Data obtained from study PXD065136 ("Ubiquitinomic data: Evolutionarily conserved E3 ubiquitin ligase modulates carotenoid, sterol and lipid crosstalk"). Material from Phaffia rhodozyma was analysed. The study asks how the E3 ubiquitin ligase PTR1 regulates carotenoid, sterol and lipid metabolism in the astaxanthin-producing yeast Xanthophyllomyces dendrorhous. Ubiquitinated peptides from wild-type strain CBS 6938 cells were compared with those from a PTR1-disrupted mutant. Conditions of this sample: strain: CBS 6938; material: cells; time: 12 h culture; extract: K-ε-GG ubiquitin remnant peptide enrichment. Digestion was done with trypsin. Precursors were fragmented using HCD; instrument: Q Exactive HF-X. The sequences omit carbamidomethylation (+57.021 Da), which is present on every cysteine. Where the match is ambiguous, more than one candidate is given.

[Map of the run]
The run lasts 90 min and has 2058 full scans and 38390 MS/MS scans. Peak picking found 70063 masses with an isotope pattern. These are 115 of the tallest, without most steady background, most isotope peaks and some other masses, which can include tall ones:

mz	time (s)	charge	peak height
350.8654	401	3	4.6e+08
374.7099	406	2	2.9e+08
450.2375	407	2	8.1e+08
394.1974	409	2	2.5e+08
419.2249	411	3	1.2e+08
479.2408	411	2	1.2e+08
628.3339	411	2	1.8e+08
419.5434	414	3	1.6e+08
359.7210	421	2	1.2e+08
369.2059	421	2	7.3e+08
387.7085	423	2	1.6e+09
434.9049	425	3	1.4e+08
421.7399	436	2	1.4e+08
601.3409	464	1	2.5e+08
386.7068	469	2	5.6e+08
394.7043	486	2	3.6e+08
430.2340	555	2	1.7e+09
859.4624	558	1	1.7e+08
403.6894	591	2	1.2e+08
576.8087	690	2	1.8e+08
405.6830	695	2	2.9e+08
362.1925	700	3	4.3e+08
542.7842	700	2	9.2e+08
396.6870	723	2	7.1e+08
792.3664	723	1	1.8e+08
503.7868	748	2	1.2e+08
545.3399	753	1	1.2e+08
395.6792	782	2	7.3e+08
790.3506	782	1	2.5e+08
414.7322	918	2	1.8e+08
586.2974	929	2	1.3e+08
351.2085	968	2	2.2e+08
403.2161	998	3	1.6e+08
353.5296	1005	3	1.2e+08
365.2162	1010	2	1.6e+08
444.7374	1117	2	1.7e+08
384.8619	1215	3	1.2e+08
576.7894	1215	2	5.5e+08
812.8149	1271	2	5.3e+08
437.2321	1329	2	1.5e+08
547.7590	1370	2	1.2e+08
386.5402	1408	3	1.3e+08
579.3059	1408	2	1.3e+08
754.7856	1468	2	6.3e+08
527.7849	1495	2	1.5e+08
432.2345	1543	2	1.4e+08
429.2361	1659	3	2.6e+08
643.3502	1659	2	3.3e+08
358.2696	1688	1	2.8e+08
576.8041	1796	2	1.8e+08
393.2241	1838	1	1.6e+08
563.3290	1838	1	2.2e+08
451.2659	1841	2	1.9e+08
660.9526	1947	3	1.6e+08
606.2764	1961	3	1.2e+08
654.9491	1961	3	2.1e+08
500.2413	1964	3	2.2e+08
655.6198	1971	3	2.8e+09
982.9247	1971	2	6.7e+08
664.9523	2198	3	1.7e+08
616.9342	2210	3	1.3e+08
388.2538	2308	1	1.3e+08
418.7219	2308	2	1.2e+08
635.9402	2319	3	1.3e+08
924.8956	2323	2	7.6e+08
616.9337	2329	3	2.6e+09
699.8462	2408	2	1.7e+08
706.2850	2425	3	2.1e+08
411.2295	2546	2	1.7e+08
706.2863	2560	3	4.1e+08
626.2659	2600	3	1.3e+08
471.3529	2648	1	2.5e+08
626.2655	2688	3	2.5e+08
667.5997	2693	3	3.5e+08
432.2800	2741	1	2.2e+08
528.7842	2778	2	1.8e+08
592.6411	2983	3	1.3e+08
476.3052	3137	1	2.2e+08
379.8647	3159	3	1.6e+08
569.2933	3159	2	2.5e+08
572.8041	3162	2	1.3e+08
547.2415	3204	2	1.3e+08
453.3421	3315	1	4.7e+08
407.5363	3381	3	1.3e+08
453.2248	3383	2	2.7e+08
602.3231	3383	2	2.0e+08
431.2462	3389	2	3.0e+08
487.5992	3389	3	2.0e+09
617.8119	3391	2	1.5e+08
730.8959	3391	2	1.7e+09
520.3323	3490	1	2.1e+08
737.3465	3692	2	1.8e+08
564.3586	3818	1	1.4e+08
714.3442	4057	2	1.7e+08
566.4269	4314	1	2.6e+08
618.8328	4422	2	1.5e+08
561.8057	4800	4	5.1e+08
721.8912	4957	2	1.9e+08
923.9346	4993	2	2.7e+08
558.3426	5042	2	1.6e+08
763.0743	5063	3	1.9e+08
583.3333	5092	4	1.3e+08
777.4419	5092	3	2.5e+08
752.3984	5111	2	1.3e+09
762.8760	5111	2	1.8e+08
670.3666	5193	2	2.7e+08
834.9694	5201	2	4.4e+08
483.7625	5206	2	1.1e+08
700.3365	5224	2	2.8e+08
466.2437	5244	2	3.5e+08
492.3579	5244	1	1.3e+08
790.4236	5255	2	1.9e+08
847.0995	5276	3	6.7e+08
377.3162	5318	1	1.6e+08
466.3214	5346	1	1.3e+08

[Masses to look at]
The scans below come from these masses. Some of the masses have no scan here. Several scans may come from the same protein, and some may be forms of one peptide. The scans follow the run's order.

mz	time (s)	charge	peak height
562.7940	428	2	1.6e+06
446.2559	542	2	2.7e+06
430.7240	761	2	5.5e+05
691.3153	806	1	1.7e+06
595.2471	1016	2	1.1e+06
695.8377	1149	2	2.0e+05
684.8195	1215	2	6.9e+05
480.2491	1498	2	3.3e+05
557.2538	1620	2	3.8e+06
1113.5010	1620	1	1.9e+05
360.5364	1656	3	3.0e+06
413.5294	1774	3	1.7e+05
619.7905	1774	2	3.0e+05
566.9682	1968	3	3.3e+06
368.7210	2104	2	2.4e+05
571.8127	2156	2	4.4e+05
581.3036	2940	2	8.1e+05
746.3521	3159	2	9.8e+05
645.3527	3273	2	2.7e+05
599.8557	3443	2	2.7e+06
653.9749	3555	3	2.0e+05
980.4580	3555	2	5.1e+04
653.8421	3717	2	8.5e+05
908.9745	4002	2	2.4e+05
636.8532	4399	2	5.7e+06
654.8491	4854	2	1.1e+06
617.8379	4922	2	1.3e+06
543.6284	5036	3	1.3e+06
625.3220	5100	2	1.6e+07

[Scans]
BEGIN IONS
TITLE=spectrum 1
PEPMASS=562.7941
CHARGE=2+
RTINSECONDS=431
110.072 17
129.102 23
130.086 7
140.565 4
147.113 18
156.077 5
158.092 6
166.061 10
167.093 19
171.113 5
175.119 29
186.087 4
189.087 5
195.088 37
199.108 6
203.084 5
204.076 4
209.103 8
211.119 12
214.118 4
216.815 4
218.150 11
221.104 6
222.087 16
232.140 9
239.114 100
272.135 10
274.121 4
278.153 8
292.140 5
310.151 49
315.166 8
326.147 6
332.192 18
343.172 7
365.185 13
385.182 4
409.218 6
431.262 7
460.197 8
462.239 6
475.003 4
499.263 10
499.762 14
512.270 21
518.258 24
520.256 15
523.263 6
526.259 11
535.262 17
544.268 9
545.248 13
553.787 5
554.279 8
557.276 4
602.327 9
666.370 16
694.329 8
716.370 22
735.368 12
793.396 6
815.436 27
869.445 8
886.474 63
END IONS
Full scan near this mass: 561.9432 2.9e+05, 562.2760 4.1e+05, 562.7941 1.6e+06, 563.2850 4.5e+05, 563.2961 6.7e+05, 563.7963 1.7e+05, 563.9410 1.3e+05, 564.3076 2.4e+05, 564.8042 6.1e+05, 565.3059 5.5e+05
Peak labels:
147.113 y1
218.150 y2
332.192 y3
431.262 y4
602.327 y6
716.370 y7
815.436 y8
886.474 y9
512.270 y10++
239.114 b2
310.151 b3
409.218 b4
523.263 b5
694.329 b7
793.396 b8
129.102 y1-H2O
130.086 y1-NH3
315.166 y3-NH3
869.445 y9-NH3
221.104 b2-H2O
292.140 b3-H2O
211.119 a2
553.787 precursor-H2O++
554.279 precursor-NH3++
158.092 int. NA-CO
171.113 int. AV
186.087 int. NA
209.103 int. HA
214.118 int. VN
385.182 int. VNGN
110.072 H immonium
Putative peptide: THAVNGNVNAK (firm, 99%)
Protein: RING-type E3 ubiquitin transferase (A0A0F7SNY7, Phaffia rhodozyma)

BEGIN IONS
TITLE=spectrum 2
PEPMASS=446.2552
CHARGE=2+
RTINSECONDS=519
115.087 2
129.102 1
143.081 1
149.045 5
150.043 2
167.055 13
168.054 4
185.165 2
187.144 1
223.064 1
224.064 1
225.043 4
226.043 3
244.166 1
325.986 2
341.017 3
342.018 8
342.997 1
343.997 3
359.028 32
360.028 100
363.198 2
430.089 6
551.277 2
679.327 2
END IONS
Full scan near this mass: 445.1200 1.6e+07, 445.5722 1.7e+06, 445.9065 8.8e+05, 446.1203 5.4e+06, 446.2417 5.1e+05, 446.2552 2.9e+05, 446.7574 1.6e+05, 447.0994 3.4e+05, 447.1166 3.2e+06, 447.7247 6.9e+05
Peak labels:
244.166 y2
129.102 y1-H2O
Putative peptide: SPAHAIAPK (tentative, 60%); something unlisted (tentative, 40%)
Protein: Rna-binding domain-containing protein (A0A0F7SIF3, Phaffia rhodozyma), if the peptide is right

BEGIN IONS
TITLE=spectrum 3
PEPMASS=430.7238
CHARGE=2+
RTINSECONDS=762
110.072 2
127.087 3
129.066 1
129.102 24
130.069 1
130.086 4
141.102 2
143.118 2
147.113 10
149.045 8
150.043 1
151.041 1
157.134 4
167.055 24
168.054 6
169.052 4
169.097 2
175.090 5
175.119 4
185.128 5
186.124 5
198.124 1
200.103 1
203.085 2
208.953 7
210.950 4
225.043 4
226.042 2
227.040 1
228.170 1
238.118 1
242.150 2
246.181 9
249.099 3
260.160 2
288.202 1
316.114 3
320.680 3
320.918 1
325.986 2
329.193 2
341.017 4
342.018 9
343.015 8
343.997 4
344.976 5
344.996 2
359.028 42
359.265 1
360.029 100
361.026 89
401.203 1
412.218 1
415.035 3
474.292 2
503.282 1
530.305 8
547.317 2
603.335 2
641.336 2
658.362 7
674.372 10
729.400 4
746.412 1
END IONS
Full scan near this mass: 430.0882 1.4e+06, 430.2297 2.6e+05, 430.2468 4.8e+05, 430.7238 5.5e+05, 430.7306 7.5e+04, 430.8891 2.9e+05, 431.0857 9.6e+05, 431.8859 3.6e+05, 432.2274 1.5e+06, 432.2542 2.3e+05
Peak labels:
175.119 y1
288.202 y2
530.305 y5
658.362 y6
729.400 y7
203.085 b2
641.336 y6-NH3
175.090 a2
Putative peptide: MAQGGQLR (fair, 80%); something unlisted (speculative, 20%)
Protein: Apoptosis-related protein/predicted DNA-binding protein (A0A0F7SR37, Phaffia rhodozyma), if the peptide is right

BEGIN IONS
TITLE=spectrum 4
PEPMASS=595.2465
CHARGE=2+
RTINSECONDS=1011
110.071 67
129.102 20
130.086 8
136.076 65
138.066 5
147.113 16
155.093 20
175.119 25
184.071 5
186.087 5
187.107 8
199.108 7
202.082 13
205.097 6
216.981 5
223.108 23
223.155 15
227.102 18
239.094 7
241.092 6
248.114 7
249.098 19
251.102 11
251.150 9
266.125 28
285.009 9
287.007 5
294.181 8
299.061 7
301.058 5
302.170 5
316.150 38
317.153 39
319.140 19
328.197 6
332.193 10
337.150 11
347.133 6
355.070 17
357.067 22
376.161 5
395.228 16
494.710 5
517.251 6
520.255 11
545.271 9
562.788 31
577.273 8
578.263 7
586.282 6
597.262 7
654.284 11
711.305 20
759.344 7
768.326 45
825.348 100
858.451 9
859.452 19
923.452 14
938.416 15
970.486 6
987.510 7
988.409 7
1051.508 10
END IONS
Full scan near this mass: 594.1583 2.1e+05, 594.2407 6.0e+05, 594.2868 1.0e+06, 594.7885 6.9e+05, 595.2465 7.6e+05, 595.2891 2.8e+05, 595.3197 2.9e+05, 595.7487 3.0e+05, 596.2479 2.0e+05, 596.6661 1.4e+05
Peak labels:
175.119 y1
597.262 y5
654.284 y6
711.305 y7
768.326 y8
825.348 y9
988.409 y10
494.710 y10++
202.082 b3
184.071 b3-H2O
347.133 b4-H2O
136.076 Y immonium
Putative peptide: GGSYGGGGGSYDR (firm, 99%)
Protein: Rna-binding domain-containing protein (A0A0F7SIF3, Phaffia rhodozyma)

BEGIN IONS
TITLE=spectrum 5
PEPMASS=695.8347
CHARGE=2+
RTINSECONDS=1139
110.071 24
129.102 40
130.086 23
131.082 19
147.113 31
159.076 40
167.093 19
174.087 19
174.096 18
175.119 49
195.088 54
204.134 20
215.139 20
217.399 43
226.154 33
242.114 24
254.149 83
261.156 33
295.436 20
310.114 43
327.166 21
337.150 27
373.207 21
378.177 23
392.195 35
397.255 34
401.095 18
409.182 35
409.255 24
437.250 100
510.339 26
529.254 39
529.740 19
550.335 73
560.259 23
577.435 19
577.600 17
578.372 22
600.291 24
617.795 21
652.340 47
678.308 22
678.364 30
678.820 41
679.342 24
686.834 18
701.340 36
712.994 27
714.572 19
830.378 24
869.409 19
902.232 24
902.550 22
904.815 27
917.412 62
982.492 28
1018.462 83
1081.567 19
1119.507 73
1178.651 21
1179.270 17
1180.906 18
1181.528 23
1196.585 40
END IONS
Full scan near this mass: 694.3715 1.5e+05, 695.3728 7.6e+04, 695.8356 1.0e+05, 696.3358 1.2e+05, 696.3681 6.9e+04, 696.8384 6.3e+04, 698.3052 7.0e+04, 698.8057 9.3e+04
Peak labels: none
Putative peptide: no reliable match

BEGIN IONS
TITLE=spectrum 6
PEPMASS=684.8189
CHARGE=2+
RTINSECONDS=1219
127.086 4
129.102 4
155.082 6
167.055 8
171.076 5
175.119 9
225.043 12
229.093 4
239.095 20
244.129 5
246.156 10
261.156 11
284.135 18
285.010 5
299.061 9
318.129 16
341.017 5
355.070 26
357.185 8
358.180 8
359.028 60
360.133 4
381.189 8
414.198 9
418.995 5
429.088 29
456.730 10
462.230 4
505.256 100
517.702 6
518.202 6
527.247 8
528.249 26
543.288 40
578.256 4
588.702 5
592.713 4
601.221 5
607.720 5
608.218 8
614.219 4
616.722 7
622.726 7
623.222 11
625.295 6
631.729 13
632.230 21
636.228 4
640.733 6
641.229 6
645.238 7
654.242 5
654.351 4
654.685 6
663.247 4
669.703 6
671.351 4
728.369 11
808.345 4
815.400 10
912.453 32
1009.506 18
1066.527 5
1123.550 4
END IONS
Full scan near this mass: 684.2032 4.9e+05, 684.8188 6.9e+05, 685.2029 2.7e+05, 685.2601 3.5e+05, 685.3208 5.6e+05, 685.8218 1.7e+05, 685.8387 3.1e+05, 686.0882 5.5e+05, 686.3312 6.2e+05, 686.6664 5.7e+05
Peak labels:
261.156 y3
543.288 y6
671.351 y8
728.369 y9
815.400 y10
912.453 y11
456.730 y11++
1009.506 y12
505.256 y12++
1066.527 y13
1123.550 y14
360.133 b5
129.102 y1-H2O
244.129 y3-NH3
808.345 b11-H2O
Putative peptide: GGMGGPPSGGAPGQGGK (firm, 99%)
Protein: Apoptosis-related protein/predicted DNA-binding protein (A0A0F7SR37, Phaffia rhodozyma)

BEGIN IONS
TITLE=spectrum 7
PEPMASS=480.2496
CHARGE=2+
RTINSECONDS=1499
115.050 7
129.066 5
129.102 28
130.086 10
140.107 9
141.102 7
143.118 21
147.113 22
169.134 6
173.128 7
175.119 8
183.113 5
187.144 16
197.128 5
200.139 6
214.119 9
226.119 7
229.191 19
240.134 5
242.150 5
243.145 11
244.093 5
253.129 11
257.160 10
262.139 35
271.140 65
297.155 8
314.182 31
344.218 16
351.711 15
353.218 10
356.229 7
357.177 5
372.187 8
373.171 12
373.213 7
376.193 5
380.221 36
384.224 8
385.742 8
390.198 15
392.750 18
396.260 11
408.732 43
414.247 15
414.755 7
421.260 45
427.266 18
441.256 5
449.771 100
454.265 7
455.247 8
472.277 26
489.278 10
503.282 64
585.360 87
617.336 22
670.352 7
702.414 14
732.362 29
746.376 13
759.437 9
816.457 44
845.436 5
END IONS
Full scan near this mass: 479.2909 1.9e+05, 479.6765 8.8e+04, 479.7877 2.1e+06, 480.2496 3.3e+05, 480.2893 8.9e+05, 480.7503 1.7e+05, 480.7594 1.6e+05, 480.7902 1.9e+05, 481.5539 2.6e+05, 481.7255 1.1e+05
Peak labels:
175.119 y1
376.193 y3
489.278 y4
617.336 y6
732.362 y7
129.066 b2
200.139 a3
Putative peptide: GAVDGALNSR (good, 90%)
Protein: Monooxygenase involved in coenzyme Q (Ubiquinone) biosynthesis (A0A0F7SY52, Phaffia rhodozyma)

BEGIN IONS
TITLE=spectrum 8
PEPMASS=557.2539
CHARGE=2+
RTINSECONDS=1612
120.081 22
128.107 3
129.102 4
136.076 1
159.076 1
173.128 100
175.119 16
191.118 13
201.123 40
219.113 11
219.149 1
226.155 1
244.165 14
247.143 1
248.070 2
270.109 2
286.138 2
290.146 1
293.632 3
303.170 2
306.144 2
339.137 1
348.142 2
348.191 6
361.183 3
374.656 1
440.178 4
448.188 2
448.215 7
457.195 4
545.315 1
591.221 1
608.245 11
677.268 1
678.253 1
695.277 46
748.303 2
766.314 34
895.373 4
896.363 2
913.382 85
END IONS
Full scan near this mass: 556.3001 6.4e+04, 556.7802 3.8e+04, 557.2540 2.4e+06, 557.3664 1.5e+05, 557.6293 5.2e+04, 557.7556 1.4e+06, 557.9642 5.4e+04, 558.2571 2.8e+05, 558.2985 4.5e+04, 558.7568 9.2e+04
Peak labels:
175.119 y1
290.146 y2
361.183 y3
448.215 y4
608.245 y5
695.277 y6
348.142 y6++
766.314 y7
913.382 y8
457.195 y8++
201.123 b2
348.191 b3
591.221 y5-NH3
677.268 y6-H2O
678.253 y6-NH3
339.137 y6-H2O++
748.303 y7-H2O
374.656 y7-H2O++
895.373 y8-H2O
896.363 y8-NH3
448.188 y8-H2O++
173.128 a2
159.076 int. AS
191.118 int. FA-CO
219.113 int. FA
219.149 int. VF-CO
247.143 int. VF
248.070 int. SC
306.144 int. FAS
120.081 F immonium
Putative peptide: TVFASCSADR (firm, 99%)
Protein: Glutamate-rich WD repeat-containing protein 1 (A0A0F7SII3, Phaffia rhodozyma)

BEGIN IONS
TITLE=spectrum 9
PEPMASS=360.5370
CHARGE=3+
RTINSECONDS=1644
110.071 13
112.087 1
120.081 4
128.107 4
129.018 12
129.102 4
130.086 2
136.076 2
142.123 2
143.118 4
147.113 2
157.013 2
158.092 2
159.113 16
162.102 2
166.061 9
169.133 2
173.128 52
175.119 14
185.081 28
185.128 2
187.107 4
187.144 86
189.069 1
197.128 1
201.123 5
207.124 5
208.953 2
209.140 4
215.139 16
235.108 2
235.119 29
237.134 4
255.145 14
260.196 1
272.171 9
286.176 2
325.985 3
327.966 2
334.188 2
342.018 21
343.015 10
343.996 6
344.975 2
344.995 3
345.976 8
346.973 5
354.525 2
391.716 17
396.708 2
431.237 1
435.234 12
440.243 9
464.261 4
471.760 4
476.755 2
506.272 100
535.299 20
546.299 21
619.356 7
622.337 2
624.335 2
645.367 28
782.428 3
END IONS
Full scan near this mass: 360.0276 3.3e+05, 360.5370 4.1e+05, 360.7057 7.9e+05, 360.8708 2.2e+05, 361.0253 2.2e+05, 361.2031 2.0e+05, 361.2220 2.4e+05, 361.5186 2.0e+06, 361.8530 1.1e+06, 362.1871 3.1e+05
Peak labels:
175.119 y1
546.299 y5
645.367 y6
782.428 y7
391.716 y7++
440.243 y8++
201.123 b2
435.234 b4
158.092 y1-NH3
431.237 y8-H2O++
173.128 a2
334.188 int. PHV
110.071 H immonium
112.087 R-NH3 immonium
Putative peptide: SIPHVGTVNR (firm, 99%)
Protein: Glutamate-rich WD repeat-containing protein 1 (A0A0F7SII3, Phaffia rhodozyma)

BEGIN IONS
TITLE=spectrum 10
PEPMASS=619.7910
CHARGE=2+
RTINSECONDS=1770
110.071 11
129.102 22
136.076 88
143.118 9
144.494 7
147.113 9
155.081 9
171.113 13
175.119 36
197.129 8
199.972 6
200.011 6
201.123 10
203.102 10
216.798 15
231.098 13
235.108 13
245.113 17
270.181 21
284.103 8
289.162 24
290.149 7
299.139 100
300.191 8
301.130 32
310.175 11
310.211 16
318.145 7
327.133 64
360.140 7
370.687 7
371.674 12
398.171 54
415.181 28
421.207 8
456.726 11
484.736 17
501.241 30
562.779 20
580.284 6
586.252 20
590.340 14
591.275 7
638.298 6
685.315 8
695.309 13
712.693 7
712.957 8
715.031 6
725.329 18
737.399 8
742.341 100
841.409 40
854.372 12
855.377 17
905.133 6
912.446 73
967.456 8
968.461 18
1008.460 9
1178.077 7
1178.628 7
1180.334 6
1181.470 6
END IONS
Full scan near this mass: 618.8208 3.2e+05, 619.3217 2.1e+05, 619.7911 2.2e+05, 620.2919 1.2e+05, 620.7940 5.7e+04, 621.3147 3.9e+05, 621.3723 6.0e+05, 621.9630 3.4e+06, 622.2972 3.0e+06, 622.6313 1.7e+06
Peak labels:
175.119 y1
586.252 y4
685.315 y5
742.341 y6
371.674 y6++
841.409 y7
421.207 y7++
912.446 y8
456.726 y8++
327.133 b2
398.171 b3
299.139 a2
143.118 int. AV-CO
171.113 int. AV
235.108 int. YA
110.071 H immonium
136.076 Y immonium
Putative peptide: YYAVGVCNHR (firm, 99%)
Protein: RING-type E3 ubiquitin transferase (A0A0F7SNY7, Phaffia rhodozyma)

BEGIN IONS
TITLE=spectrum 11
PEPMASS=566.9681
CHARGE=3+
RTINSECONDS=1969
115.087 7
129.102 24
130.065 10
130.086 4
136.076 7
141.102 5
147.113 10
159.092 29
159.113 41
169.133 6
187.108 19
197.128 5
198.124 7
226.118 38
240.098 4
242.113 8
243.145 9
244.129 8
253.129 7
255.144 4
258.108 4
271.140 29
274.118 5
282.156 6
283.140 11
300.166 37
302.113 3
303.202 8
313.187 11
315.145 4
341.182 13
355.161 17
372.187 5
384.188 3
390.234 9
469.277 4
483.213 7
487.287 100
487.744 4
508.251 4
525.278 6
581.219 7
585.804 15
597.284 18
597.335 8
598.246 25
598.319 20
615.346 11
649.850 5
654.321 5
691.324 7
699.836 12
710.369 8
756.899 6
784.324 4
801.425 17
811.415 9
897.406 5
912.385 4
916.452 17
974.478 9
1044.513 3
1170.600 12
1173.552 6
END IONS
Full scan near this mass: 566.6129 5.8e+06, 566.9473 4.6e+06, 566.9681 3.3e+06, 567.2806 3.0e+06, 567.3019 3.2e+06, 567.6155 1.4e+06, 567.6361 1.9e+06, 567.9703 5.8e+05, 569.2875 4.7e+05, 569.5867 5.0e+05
Peak labels:
597.284 y5
710.369 y6
811.415 y7
974.478 y8
487.744 y8++
1170.600 y10
585.804 y10++
649.850 y11++
756.899 y13++
187.108 b2
159.113 a2
136.076 Y immonium
Putative peptide: SVVDKPVYTINNHGR (firm, 99%)
Protein: Glutamate-rich WD repeat-containing protein 1 (A0A0F7SII3, Phaffia rhodozyma)

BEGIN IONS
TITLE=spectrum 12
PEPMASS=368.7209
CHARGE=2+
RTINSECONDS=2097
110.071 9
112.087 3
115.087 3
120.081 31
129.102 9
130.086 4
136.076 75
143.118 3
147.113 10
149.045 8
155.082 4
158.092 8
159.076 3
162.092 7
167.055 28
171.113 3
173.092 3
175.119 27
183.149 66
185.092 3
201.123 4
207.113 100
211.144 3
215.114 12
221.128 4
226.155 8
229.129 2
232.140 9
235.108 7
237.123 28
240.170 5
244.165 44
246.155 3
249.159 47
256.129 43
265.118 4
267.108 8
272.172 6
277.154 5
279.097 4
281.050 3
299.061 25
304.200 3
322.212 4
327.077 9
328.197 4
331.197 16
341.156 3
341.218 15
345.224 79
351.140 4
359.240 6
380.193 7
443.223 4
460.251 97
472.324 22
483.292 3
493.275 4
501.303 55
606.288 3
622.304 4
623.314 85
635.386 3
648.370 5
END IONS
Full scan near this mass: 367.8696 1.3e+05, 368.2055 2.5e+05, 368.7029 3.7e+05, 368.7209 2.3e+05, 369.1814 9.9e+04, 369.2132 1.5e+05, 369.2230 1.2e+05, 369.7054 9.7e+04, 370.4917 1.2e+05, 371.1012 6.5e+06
Peak labels:
147.113 y1
244.165 y2
341.218 y3
493.275 b5
129.102 y1-H2O
130.086 y1-NH3
226.155 y2-H2O
Putative peptide: LNPAPPK (speculative, 35%); something unlisted (fair, 65%)
Protein: DEAD box-containing helicase-like transcription factor/DNA repair protein (A0A0F7SJX4, Phaffia rhodozyma), if the peptide is right

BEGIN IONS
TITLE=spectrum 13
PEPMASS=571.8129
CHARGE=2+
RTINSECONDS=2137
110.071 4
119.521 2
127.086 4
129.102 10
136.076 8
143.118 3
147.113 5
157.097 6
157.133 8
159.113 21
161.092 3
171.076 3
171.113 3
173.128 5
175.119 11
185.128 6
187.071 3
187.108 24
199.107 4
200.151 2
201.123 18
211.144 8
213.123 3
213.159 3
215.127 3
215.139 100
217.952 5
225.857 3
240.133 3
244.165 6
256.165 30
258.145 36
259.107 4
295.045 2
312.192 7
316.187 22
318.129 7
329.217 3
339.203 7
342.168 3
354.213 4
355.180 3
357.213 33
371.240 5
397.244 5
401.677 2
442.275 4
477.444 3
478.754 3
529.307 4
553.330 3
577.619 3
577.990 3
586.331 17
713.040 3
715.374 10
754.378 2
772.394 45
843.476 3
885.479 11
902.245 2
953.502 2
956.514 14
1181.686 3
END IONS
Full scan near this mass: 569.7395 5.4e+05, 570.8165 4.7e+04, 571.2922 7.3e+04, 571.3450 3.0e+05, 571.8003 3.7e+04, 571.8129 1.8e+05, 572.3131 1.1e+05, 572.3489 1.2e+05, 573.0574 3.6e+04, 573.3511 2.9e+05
Peak labels:
175.119 y1
371.240 y3
442.275 y4
529.307 y5
586.331 y6
715.374 y7
885.479 y9
956.514 y10
187.108 b2
258.145 b3
354.213 y3-NH3
240.133 b3-H2O
754.378 b9-H2O
159.113 a2
Putative peptide: SVALGEGSAPVR (firm, 99%)
Protein: Glutamate-rich WD repeat-containing protein 1 (A0A0F7SII3, Phaffia rhodozyma)

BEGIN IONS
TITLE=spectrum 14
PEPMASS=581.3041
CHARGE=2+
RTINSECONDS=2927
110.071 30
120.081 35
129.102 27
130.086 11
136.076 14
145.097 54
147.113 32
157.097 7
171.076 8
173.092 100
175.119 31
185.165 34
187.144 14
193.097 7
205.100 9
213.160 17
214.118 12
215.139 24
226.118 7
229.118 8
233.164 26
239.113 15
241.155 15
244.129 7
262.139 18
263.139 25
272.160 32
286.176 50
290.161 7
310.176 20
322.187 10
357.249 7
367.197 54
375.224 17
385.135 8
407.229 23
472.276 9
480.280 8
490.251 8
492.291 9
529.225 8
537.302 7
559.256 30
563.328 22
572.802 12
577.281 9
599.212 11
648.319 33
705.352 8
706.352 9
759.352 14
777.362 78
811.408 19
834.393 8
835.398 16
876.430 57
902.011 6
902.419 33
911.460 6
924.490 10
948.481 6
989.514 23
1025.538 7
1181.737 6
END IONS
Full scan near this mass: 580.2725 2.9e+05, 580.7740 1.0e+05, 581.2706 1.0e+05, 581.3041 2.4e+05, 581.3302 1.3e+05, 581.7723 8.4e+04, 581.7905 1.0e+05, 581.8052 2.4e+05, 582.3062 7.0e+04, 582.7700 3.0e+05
Peak labels:
147.113 y1
262.139 y2
375.224 y3
490.251 y4
577.281 y5
648.319 y6
777.362 y7
876.430 y8
989.514 y9
173.092 b2
286.176 b3
129.102 y1-H2O
130.086 y1-NH3
244.129 y2-H2O
759.352 y7-H2O
145.097 a2
Putative peptide: TALVEASDLDK (firm, 99%)
Protein: Monooxygenase involved in coenzyme Q (Ubiquinone) biosynthesis (A0A0F7SY52, Phaffia rhodozyma)

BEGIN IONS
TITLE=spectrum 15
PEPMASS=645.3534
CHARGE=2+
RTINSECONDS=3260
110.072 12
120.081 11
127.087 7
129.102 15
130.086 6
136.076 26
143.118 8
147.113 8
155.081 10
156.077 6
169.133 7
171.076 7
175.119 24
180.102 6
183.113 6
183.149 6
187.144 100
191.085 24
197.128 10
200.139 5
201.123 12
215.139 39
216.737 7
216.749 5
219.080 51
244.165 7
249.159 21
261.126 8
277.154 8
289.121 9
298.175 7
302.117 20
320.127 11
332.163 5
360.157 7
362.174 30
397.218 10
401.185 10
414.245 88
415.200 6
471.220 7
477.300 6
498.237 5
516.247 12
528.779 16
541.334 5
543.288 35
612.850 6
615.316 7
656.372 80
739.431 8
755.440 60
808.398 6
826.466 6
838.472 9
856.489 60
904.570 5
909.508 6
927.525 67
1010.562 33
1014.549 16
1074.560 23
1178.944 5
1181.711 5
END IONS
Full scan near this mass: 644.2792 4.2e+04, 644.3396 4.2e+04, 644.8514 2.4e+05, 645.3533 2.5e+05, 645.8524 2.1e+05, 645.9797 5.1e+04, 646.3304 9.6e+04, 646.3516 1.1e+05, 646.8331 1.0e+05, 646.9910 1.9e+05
Peak labels:
175.119 y1
414.245 y4
543.288 y5
656.372 y6
755.440 y7
856.489 y8
927.525 y9
1074.560 y10
215.139 b2
362.174 b3
397.218 y4-NH3
838.472 y8-H2O
909.508 y9-H2O
1010.562 y10-CH4SO
528.779 y10-H2O++
197.128 b2-H2O
298.175 b3-CH4SO
415.200 b4-H2O
516.247 b5-H2O
615.316 b6-H2O
187.144 a2
612.850 precursor-CH4SO++
183.113 int. TV-H2O
191.085 int. M[Oxidation]A-CO
201.123 int. TV
219.080 int. M[Oxidation]A
261.126 int. IM[Oxidation]
302.117 int. M[Oxidation]AT-H2O
320.127 int. M[Oxidation]AT
332.163 int. IM[Oxidation]A
Putative peptide: TIM[Oxidation]ATVLEPAAR selected as M+1 (firm, 99%)
Protein: Apoptosis-related protein/predicted DNA-binding protein (A0A0F7SR37, Phaffia rhodozyma)

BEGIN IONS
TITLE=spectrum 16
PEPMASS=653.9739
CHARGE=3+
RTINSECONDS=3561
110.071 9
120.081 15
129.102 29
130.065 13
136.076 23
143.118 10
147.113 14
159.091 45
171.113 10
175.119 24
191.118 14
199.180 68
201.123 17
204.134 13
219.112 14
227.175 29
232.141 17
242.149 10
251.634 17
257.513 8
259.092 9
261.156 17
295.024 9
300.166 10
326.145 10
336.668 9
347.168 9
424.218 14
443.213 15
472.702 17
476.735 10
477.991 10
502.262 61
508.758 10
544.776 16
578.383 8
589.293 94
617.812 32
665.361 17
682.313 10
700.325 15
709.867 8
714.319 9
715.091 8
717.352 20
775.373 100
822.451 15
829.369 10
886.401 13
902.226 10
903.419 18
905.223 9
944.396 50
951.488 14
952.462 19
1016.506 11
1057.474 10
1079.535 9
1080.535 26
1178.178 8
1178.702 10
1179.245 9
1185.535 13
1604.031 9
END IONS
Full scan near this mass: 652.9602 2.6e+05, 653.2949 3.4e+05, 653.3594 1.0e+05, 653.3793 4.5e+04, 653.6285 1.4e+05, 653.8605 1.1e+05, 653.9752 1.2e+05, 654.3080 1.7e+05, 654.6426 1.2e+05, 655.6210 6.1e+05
Peak labels:
175.119 y1
502.262 y4
251.634 y4++
589.293 y5
775.373 y6
1016.506 y8
508.758 y8++
326.145 b3
700.325 b7
829.369 b8
944.396 b9
472.702 b9++
1057.474 b10
1185.535 b11
443.213 y7-H2O++
682.313 b7-H2O
242.149 int. LQ
110.071 H immonium
159.091 W immonium
Putative peptide: TSHTSSVEDLQWSPTER (firm, 99%)
Protein: Glutamate-rich WD repeat-containing protein 1 (A0A0F7SII3, Phaffia rhodozyma)

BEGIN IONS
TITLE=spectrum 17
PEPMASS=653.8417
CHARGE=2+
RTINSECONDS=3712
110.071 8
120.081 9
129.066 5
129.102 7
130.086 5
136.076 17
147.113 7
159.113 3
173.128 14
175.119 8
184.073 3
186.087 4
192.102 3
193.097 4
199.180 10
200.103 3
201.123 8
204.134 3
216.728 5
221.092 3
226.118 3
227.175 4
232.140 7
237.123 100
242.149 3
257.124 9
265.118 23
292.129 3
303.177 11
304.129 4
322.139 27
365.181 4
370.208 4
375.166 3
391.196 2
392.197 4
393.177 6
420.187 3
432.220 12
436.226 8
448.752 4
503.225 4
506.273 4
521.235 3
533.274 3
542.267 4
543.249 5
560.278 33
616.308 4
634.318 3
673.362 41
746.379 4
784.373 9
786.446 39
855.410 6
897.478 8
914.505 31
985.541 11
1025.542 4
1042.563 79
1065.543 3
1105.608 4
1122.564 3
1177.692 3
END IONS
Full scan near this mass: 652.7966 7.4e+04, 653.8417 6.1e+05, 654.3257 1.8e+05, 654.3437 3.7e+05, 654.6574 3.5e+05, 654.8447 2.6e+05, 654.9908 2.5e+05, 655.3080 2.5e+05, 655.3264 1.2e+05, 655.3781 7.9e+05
Peak labels:
175.119 y1
232.140 y2
303.177 y3
432.220 y4
560.278 y5
673.362 y6
786.446 y7
914.505 y8
985.541 y9
1042.563 y10
265.118 b2
322.139 b3
393.177 b4
521.235 b5
634.318 b6
542.267 y5-H2O
543.249 y5-NH3
897.478 y8-NH3
448.752 y8-H2O++
1025.542 y10-NH3
304.129 b3-H2O
375.166 b4-H2O
503.225 b5-H2O
616.308 b6-H2O
237.123 a2
365.181 a4
129.066 int. GA
193.097 int. YG-CO
199.180 int. LI-CO
200.103 int. AQ
221.092 int. YG
227.175 int. LI
242.149 int. QL
257.124 int. GAQ
292.129 int. YGA
370.208 int. GAQL
420.187 int. YGAQ
136.076 Y immonium
Putative peptide: TYGAQLIQEAGR (firm, 99%)
Protein: Cyclin L (A0A0F7SG78, Phaffia rhodozyma)
Probably co-isolated: NAGPLAGQYNFR (2+), giving b2 186.087, y6 784.373, y7 855.410, y9 1065.543, y10 1122.564

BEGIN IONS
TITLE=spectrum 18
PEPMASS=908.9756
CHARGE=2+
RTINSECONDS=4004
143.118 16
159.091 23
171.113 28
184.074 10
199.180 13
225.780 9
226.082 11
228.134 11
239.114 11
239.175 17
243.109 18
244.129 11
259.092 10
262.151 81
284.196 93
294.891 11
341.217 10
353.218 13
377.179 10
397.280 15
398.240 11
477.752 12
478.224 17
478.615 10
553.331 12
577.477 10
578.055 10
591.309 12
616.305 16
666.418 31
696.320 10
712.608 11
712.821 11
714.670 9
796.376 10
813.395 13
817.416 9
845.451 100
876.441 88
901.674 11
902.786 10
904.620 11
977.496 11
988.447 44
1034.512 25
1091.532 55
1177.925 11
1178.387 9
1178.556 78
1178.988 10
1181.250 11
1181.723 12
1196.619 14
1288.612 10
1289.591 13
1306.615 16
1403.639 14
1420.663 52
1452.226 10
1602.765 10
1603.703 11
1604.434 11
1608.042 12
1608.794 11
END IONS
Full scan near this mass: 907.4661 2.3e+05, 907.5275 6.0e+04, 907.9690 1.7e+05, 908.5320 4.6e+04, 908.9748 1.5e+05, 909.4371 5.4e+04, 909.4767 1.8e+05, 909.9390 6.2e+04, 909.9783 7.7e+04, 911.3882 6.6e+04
Peak labels:
262.151 y2
377.179 y3
478.224 y4
591.309 y5
876.441 y8
977.496 y9
1034.512 y10
1091.532 y11
1178.556 y12
1306.615 y13
1420.663 y14
171.113 b2
284.196 b3
397.280 b4
1288.612 y13-H2O
1289.591 y13-NH3
1403.639 y14-NH3
143.118 a2
228.134 int. IN
243.109 int. NQ
341.217 int. LIN
Putative peptide: GLLINQSGGTPSTLTDSR (firm, 99%)
Protein: Monooxygenase involved in coenzyme Q (Ubiquinone) biosynthesis (A0A0F7SY52, Phaffia rhodozyma)

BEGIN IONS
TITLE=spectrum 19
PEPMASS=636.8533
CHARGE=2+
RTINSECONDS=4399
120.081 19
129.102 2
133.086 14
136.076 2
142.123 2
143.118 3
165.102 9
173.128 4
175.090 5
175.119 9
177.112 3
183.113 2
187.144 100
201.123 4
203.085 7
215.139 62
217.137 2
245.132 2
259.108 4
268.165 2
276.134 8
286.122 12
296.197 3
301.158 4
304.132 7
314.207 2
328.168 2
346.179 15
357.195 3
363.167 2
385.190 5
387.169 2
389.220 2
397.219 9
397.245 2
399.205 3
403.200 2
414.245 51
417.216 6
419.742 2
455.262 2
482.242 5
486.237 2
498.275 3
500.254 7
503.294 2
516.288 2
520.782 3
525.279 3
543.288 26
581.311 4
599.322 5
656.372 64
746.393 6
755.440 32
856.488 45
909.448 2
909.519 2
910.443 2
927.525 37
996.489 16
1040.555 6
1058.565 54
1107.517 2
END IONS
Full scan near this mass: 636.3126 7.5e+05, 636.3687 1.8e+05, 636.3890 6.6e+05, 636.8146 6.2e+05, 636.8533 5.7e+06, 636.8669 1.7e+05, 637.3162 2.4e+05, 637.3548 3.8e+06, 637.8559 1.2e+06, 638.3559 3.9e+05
Peak labels:
175.119 y1
414.245 y4
543.288 y5
656.372 y6
755.440 y7
856.488 y8
927.525 y9
1058.565 y10
215.139 b2
346.179 b3
417.216 b4
397.219 y4-NH3
525.279 y5-H2O
419.742 y8-H2O++
909.519 y9-H2O
455.262 y9-H2O++
1040.555 y10-H2O
520.782 y10-H2O++
328.168 b3-H2O
399.205 b4-H2O
500.254 b5-H2O
599.322 b6-H2O
187.144 a2
389.220 a4
173.128 int. TV-CO
175.090 int. MA-CO
183.113 int. TV-H2O
201.123 int. TV
203.085 int. MA
217.137 int. IM-CO
245.132 int. IM
286.122 int. MAT-H2O
296.197 int. TVL-H2O
304.132 int. MAT
314.207 int. TVL
403.200 int. MATV
Putative peptide: TIMATVLEPAAR (firm, 99%)
Protein: Apoptosis-related protein/predicted DNA-binding protein (A0A0F7SR37, Phaffia rhodozyma)
Probably co-isolated: FQSYGWNTLR (2+), giving b2 276.134, b3 363.167, y4 503.294, y6 746.393, y8 996.489

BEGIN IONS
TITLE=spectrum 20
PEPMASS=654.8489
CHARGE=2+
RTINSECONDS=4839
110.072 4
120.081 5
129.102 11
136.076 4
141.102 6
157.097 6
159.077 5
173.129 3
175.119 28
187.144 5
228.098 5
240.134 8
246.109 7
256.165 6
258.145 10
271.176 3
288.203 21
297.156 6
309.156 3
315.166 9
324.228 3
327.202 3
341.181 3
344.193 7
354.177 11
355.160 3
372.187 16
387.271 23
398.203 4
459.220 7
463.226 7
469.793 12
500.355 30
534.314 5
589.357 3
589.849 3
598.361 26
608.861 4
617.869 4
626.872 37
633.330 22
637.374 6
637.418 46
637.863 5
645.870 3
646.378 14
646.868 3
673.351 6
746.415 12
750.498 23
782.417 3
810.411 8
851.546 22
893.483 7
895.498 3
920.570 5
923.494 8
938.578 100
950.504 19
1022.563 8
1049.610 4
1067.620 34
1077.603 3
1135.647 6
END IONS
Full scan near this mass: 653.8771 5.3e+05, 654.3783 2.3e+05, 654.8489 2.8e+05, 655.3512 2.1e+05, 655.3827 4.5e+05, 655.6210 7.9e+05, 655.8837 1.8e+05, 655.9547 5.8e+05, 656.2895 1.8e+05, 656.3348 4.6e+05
Peak labels:
175.119 y1
463.226 y5
633.330 y7
746.415 y8
893.483 y9
950.504 y10
159.077 b2
246.109 b3
228.098 b3-H2O
341.181 b4-H2O
398.203 b5-H2O
120.081 F immonium
Putative peptide: SASLGFIGLGSSGR (firm, 99%)
Protein: 3-hydroxyisobutyrate dehydrogenase (A0A0F7SNR0, Phaffia rhodozyma)

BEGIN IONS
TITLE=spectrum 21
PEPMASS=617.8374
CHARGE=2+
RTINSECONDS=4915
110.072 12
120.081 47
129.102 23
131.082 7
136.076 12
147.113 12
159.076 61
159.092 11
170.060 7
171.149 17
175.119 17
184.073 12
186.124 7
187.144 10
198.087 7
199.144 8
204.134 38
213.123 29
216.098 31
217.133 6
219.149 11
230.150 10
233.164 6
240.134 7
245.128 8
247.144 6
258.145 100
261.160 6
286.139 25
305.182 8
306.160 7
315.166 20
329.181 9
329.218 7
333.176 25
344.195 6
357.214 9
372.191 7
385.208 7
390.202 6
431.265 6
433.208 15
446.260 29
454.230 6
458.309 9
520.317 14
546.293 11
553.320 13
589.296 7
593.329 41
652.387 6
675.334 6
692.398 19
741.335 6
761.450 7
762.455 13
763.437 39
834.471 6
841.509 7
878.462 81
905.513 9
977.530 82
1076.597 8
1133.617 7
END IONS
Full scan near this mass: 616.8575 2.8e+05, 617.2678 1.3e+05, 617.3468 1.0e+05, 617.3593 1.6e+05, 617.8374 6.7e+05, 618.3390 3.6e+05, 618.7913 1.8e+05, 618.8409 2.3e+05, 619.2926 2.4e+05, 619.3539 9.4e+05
Peak labels:
147.113 y1
204.134 y2
333.176 y3
446.260 y4
593.329 y5
692.398 y6
763.437 y7
878.462 y8
977.530 y9
1076.597 y10
1133.617 y11
159.076 b2
258.145 b3
357.214 b4
129.102 y1-H2O
186.124 y2-H2O
315.166 y3-H2O
240.134 b3-H2O
454.230 b5-H2O
131.082 a2
230.150 a3
329.218 a4
171.149 int. VV-CO
199.144 int. VV
219.149 int. VF-CO
233.164 int. FL-CO
247.144 int. VF
261.160 int. FL
286.139 int. VDA
372.191 int. FLE-H2O
385.208 int. VVDA
390.202 int. FLE
431.265 int. AVFL
433.208 int. DAVF
120.081 F immonium
Putative peptide: TGVVDAVFLEGK (firm, 99%)
Protein: 3-hydroxyisobutyrate dehydrogenase (A0A0F7SNR0, Phaffia rhodozyma)

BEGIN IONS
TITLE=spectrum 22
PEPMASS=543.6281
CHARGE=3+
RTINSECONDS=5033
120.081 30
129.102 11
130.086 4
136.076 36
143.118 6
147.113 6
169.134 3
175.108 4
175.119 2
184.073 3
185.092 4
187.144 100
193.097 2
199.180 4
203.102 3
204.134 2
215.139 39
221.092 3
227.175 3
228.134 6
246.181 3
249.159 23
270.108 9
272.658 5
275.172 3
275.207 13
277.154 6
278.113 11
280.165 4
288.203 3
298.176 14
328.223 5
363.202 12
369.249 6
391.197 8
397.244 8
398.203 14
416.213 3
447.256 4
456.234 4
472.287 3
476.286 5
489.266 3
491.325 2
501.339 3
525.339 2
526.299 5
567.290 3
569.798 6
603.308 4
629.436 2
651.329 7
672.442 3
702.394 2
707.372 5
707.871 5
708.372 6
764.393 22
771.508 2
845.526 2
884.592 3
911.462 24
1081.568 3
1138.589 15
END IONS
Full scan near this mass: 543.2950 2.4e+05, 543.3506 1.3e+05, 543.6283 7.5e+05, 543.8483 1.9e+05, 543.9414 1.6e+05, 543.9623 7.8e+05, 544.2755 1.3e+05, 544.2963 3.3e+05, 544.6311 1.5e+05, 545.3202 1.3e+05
Peak labels:
147.113 y1
275.207 y2
447.256 y4
272.658 y5++
707.372 y6
764.393 y7
911.462 y8
456.234 y8++
1081.568 y10
1138.589 y11
569.798 y11++
651.329 y12++
707.871 y13++
215.139 b2
328.223 b3
129.102 y1-H2O
130.086 y1-NH3
526.299 y5-H2O
187.144 a2
193.097 int. YG-CO
199.180 int. LL-CO
221.092 int. YG
227.175 int. LL
228.134 int. GGI
249.159 int. LY-CO
270.108 int. PGD
277.154 int. LY
278.113 int. YGG
391.197 int. LYGG
398.203 int. PGDK
120.081 F immonium
136.076 Y immonium
708.372 y13++ M+1
Putative peptide: TLLYGGIFGYPGDKK (firm, 99%)
Protein: Fructose-1,6-bisphosphatase (A0A0F7SSY9, Phaffia rhodozyma)

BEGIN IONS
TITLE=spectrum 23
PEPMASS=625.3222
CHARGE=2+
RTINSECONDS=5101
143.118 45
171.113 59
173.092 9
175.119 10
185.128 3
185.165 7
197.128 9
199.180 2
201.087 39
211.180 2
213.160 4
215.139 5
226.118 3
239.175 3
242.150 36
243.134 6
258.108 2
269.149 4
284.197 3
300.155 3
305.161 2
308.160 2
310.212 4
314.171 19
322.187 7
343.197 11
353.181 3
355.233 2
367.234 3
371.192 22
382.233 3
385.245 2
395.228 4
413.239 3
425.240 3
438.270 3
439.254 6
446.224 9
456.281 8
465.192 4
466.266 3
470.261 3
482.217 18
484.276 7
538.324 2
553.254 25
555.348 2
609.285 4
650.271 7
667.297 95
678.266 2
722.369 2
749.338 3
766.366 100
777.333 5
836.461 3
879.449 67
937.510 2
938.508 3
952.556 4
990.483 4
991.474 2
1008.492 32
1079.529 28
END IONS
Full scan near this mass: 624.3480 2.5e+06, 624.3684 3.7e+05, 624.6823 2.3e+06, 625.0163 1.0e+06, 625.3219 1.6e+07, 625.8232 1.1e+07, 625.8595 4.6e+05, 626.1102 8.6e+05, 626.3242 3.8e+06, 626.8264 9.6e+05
Peak labels:
175.119 y1
322.187 y2
482.217 y3
553.254 y4
667.297 y5
766.366 y6
879.449 y7
1008.492 y8
1079.529 y9
171.113 b2
242.150 b3
371.192 b4
484.276 b5
305.161 y2-NH3
465.192 y3-NH3
650.271 y5-NH3
749.338 y6-NH3
990.483 y8-H2O
991.474 y8-NH3
353.181 b4-H2O
466.266 b5-H2O
143.118 a2
343.197 a4
456.281 a5
173.092 int. AE-CO
185.128 int. LA
185.165 int. LV-CO
201.087 int. AE
213.160 int. LV
215.139 int. EL-CO
243.134 int. EL
314.171 int. LAE
413.239 int. AELV
Putative peptide: GLAELVNACFR (firm, 99%)
Protein: Monooxygenase involved in coenzyme Q (Ubiquinone) biosynthesis (A0A0F7SY52, Phaffia rhodozyma)

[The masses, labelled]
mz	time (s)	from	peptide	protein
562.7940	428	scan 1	THAVNGNVNAK	RING-type E3 ubiquitin transferase (A0A0F7SNY7)
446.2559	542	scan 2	SPAHAIAPK (uncertain)	Rna-binding domain-containing protein (A0A0F7SIF3), if the peptide is right
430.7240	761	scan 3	MAQGGQLR (uncertain)	Apoptosis-related protein/predicted DNA-binding protein (A0A0F7SR37), if the peptide is right
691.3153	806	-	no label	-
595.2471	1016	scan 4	GGSYGGGGGSYDR	Rna-binding domain-containing protein (A0A0F7SIF3)
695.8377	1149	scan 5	no label	-
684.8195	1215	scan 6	GGMGGPPSGGAPGQGGK	Apoptosis-related protein/predicted DNA-binding protein (A0A0F7SR37)
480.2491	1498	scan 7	GAVDGALNSR	Monooxygenase involved in coenzyme Q (Ubiquinone) biosynthesis (A0A0F7SY52)
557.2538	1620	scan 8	TVFASCSADR	Glutamate-rich WD repeat-containing protein 1 (A0A0F7SII3)
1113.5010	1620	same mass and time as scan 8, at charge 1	TVFASCSADR	Glutamate-rich WD repeat-containing protein 1 (A0A0F7SII3)
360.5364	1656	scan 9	SIPHVGTVNR	Glutamate-rich WD repeat-containing protein 1 (A0A0F7SII3)
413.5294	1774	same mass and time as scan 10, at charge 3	YYAVGVCNHR	RING-type E3 ubiquitin transferase (A0A0F7SNY7)
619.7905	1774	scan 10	YYAVGVCNHR	RING-type E3 ubiquitin transferase (A0A0F7SNY7)
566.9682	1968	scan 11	SVVDKPVYTINNHGR	Glutamate-rich WD repeat-containing protein 1 (A0A0F7SII3)
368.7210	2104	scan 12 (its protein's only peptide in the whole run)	LNPAPPK (only a guess)	DEAD box-containing helicase-like transcription factor/DNA repair protein (A0A0F7SJX4), if the peptide is right (rests on one peptide)
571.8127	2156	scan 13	SVALGEGSAPVR	Glutamate-rich WD repeat-containing protein 1 (A0A0F7SII3)
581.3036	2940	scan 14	TALVEASDLDK	Monooxygenase involved in coenzyme Q (Ubiquinone) biosynthesis (A0A0F7SY52)
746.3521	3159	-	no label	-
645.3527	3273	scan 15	TIM[Oxidation]ATVLEPAAR selected as M+1	Apoptosis-related protein/predicted DNA-binding protein (A0A0F7SR37)
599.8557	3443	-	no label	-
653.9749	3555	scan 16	TSHTSSVEDLQWSPTER	Glutamate-rich WD repeat-containing protein 1 (A0A0F7SII3)
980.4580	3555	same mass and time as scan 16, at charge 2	TSHTSSVEDLQWSPTER	Glutamate-rich WD repeat-containing protein 1 (A0A0F7SII3)
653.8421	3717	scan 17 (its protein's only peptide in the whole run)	TYGAQLIQEAGR	Cyclin L (A0A0F7SG78) (rests on one peptide)
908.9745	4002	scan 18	GLLINQSGGTPSTLTDSR	Monooxygenase involved in coenzyme Q (Ubiquinone) biosynthesis (A0A0F7SY52)
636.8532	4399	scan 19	TIMATVLEPAAR	Apoptosis-related protein/predicted DNA-binding protein (A0A0F7SR37)
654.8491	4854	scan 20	SASLGFIGLGSSGR	3-hydroxyisobutyrate dehydrogenase (A0A0F7SNR0)
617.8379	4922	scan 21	TGVVDAVFLEGK	3-hydroxyisobutyrate dehydrogenase (A0A0F7SNR0)
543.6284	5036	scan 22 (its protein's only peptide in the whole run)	TLLYGGIFGYPGDKK	Fructose-1,6-bisphosphatase (A0A0F7SSY9) (rests on one peptide)
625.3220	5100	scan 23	GLAELVNACFR	Monooxygenase involved in coenzyme Q (Ubiquinone) biosynthesis (A0A0F7SY52)

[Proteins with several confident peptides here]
- Scans 1 and 10: 2 peptides of RING-type E3 ubiquitin transferase (A0A0F7SNY7, Phaffia rhodozyma). These scans cover residues 91-100 and 556-566 of its 806 residues.
- Scans 6, 15 and 19: 2 peptides of Apoptosis-related protein/predicted DNA-binding protein (A0A0F7SR37, Phaffia rhodozyma). These scans cover residues 31-47 and 67-78 of its 154 residues. Scan 3 may belong here too.
- Scans 7, 14, 18 and 23: 4 peptides of Monooxygenase involved in coenzyme Q (Ubiquinone) biosynthesis (A0A0F7SY52, Phaffia rhodozyma). These scans cover residues 61-71, 289-299, 512-529 and 578-587 of its 589 residues.
- Scans 8, 9, 11, 13 and 16: 5 peptides of Glutamate-rich WD repeat-containing protein 1 (A0A0F7SII3, Phaffia rhodozyma). These scans cover residues 21-32, 205-214, 266-280 and 325-351 of its 516 residues.
- Scans 20 and 21: 2 peptides of 3-hydroxyisobutyrate dehydrogenase (A0A0F7SNR0, Phaffia rhodozyma). These scans cover residues 11-24 and 159-170 of its 369 residues.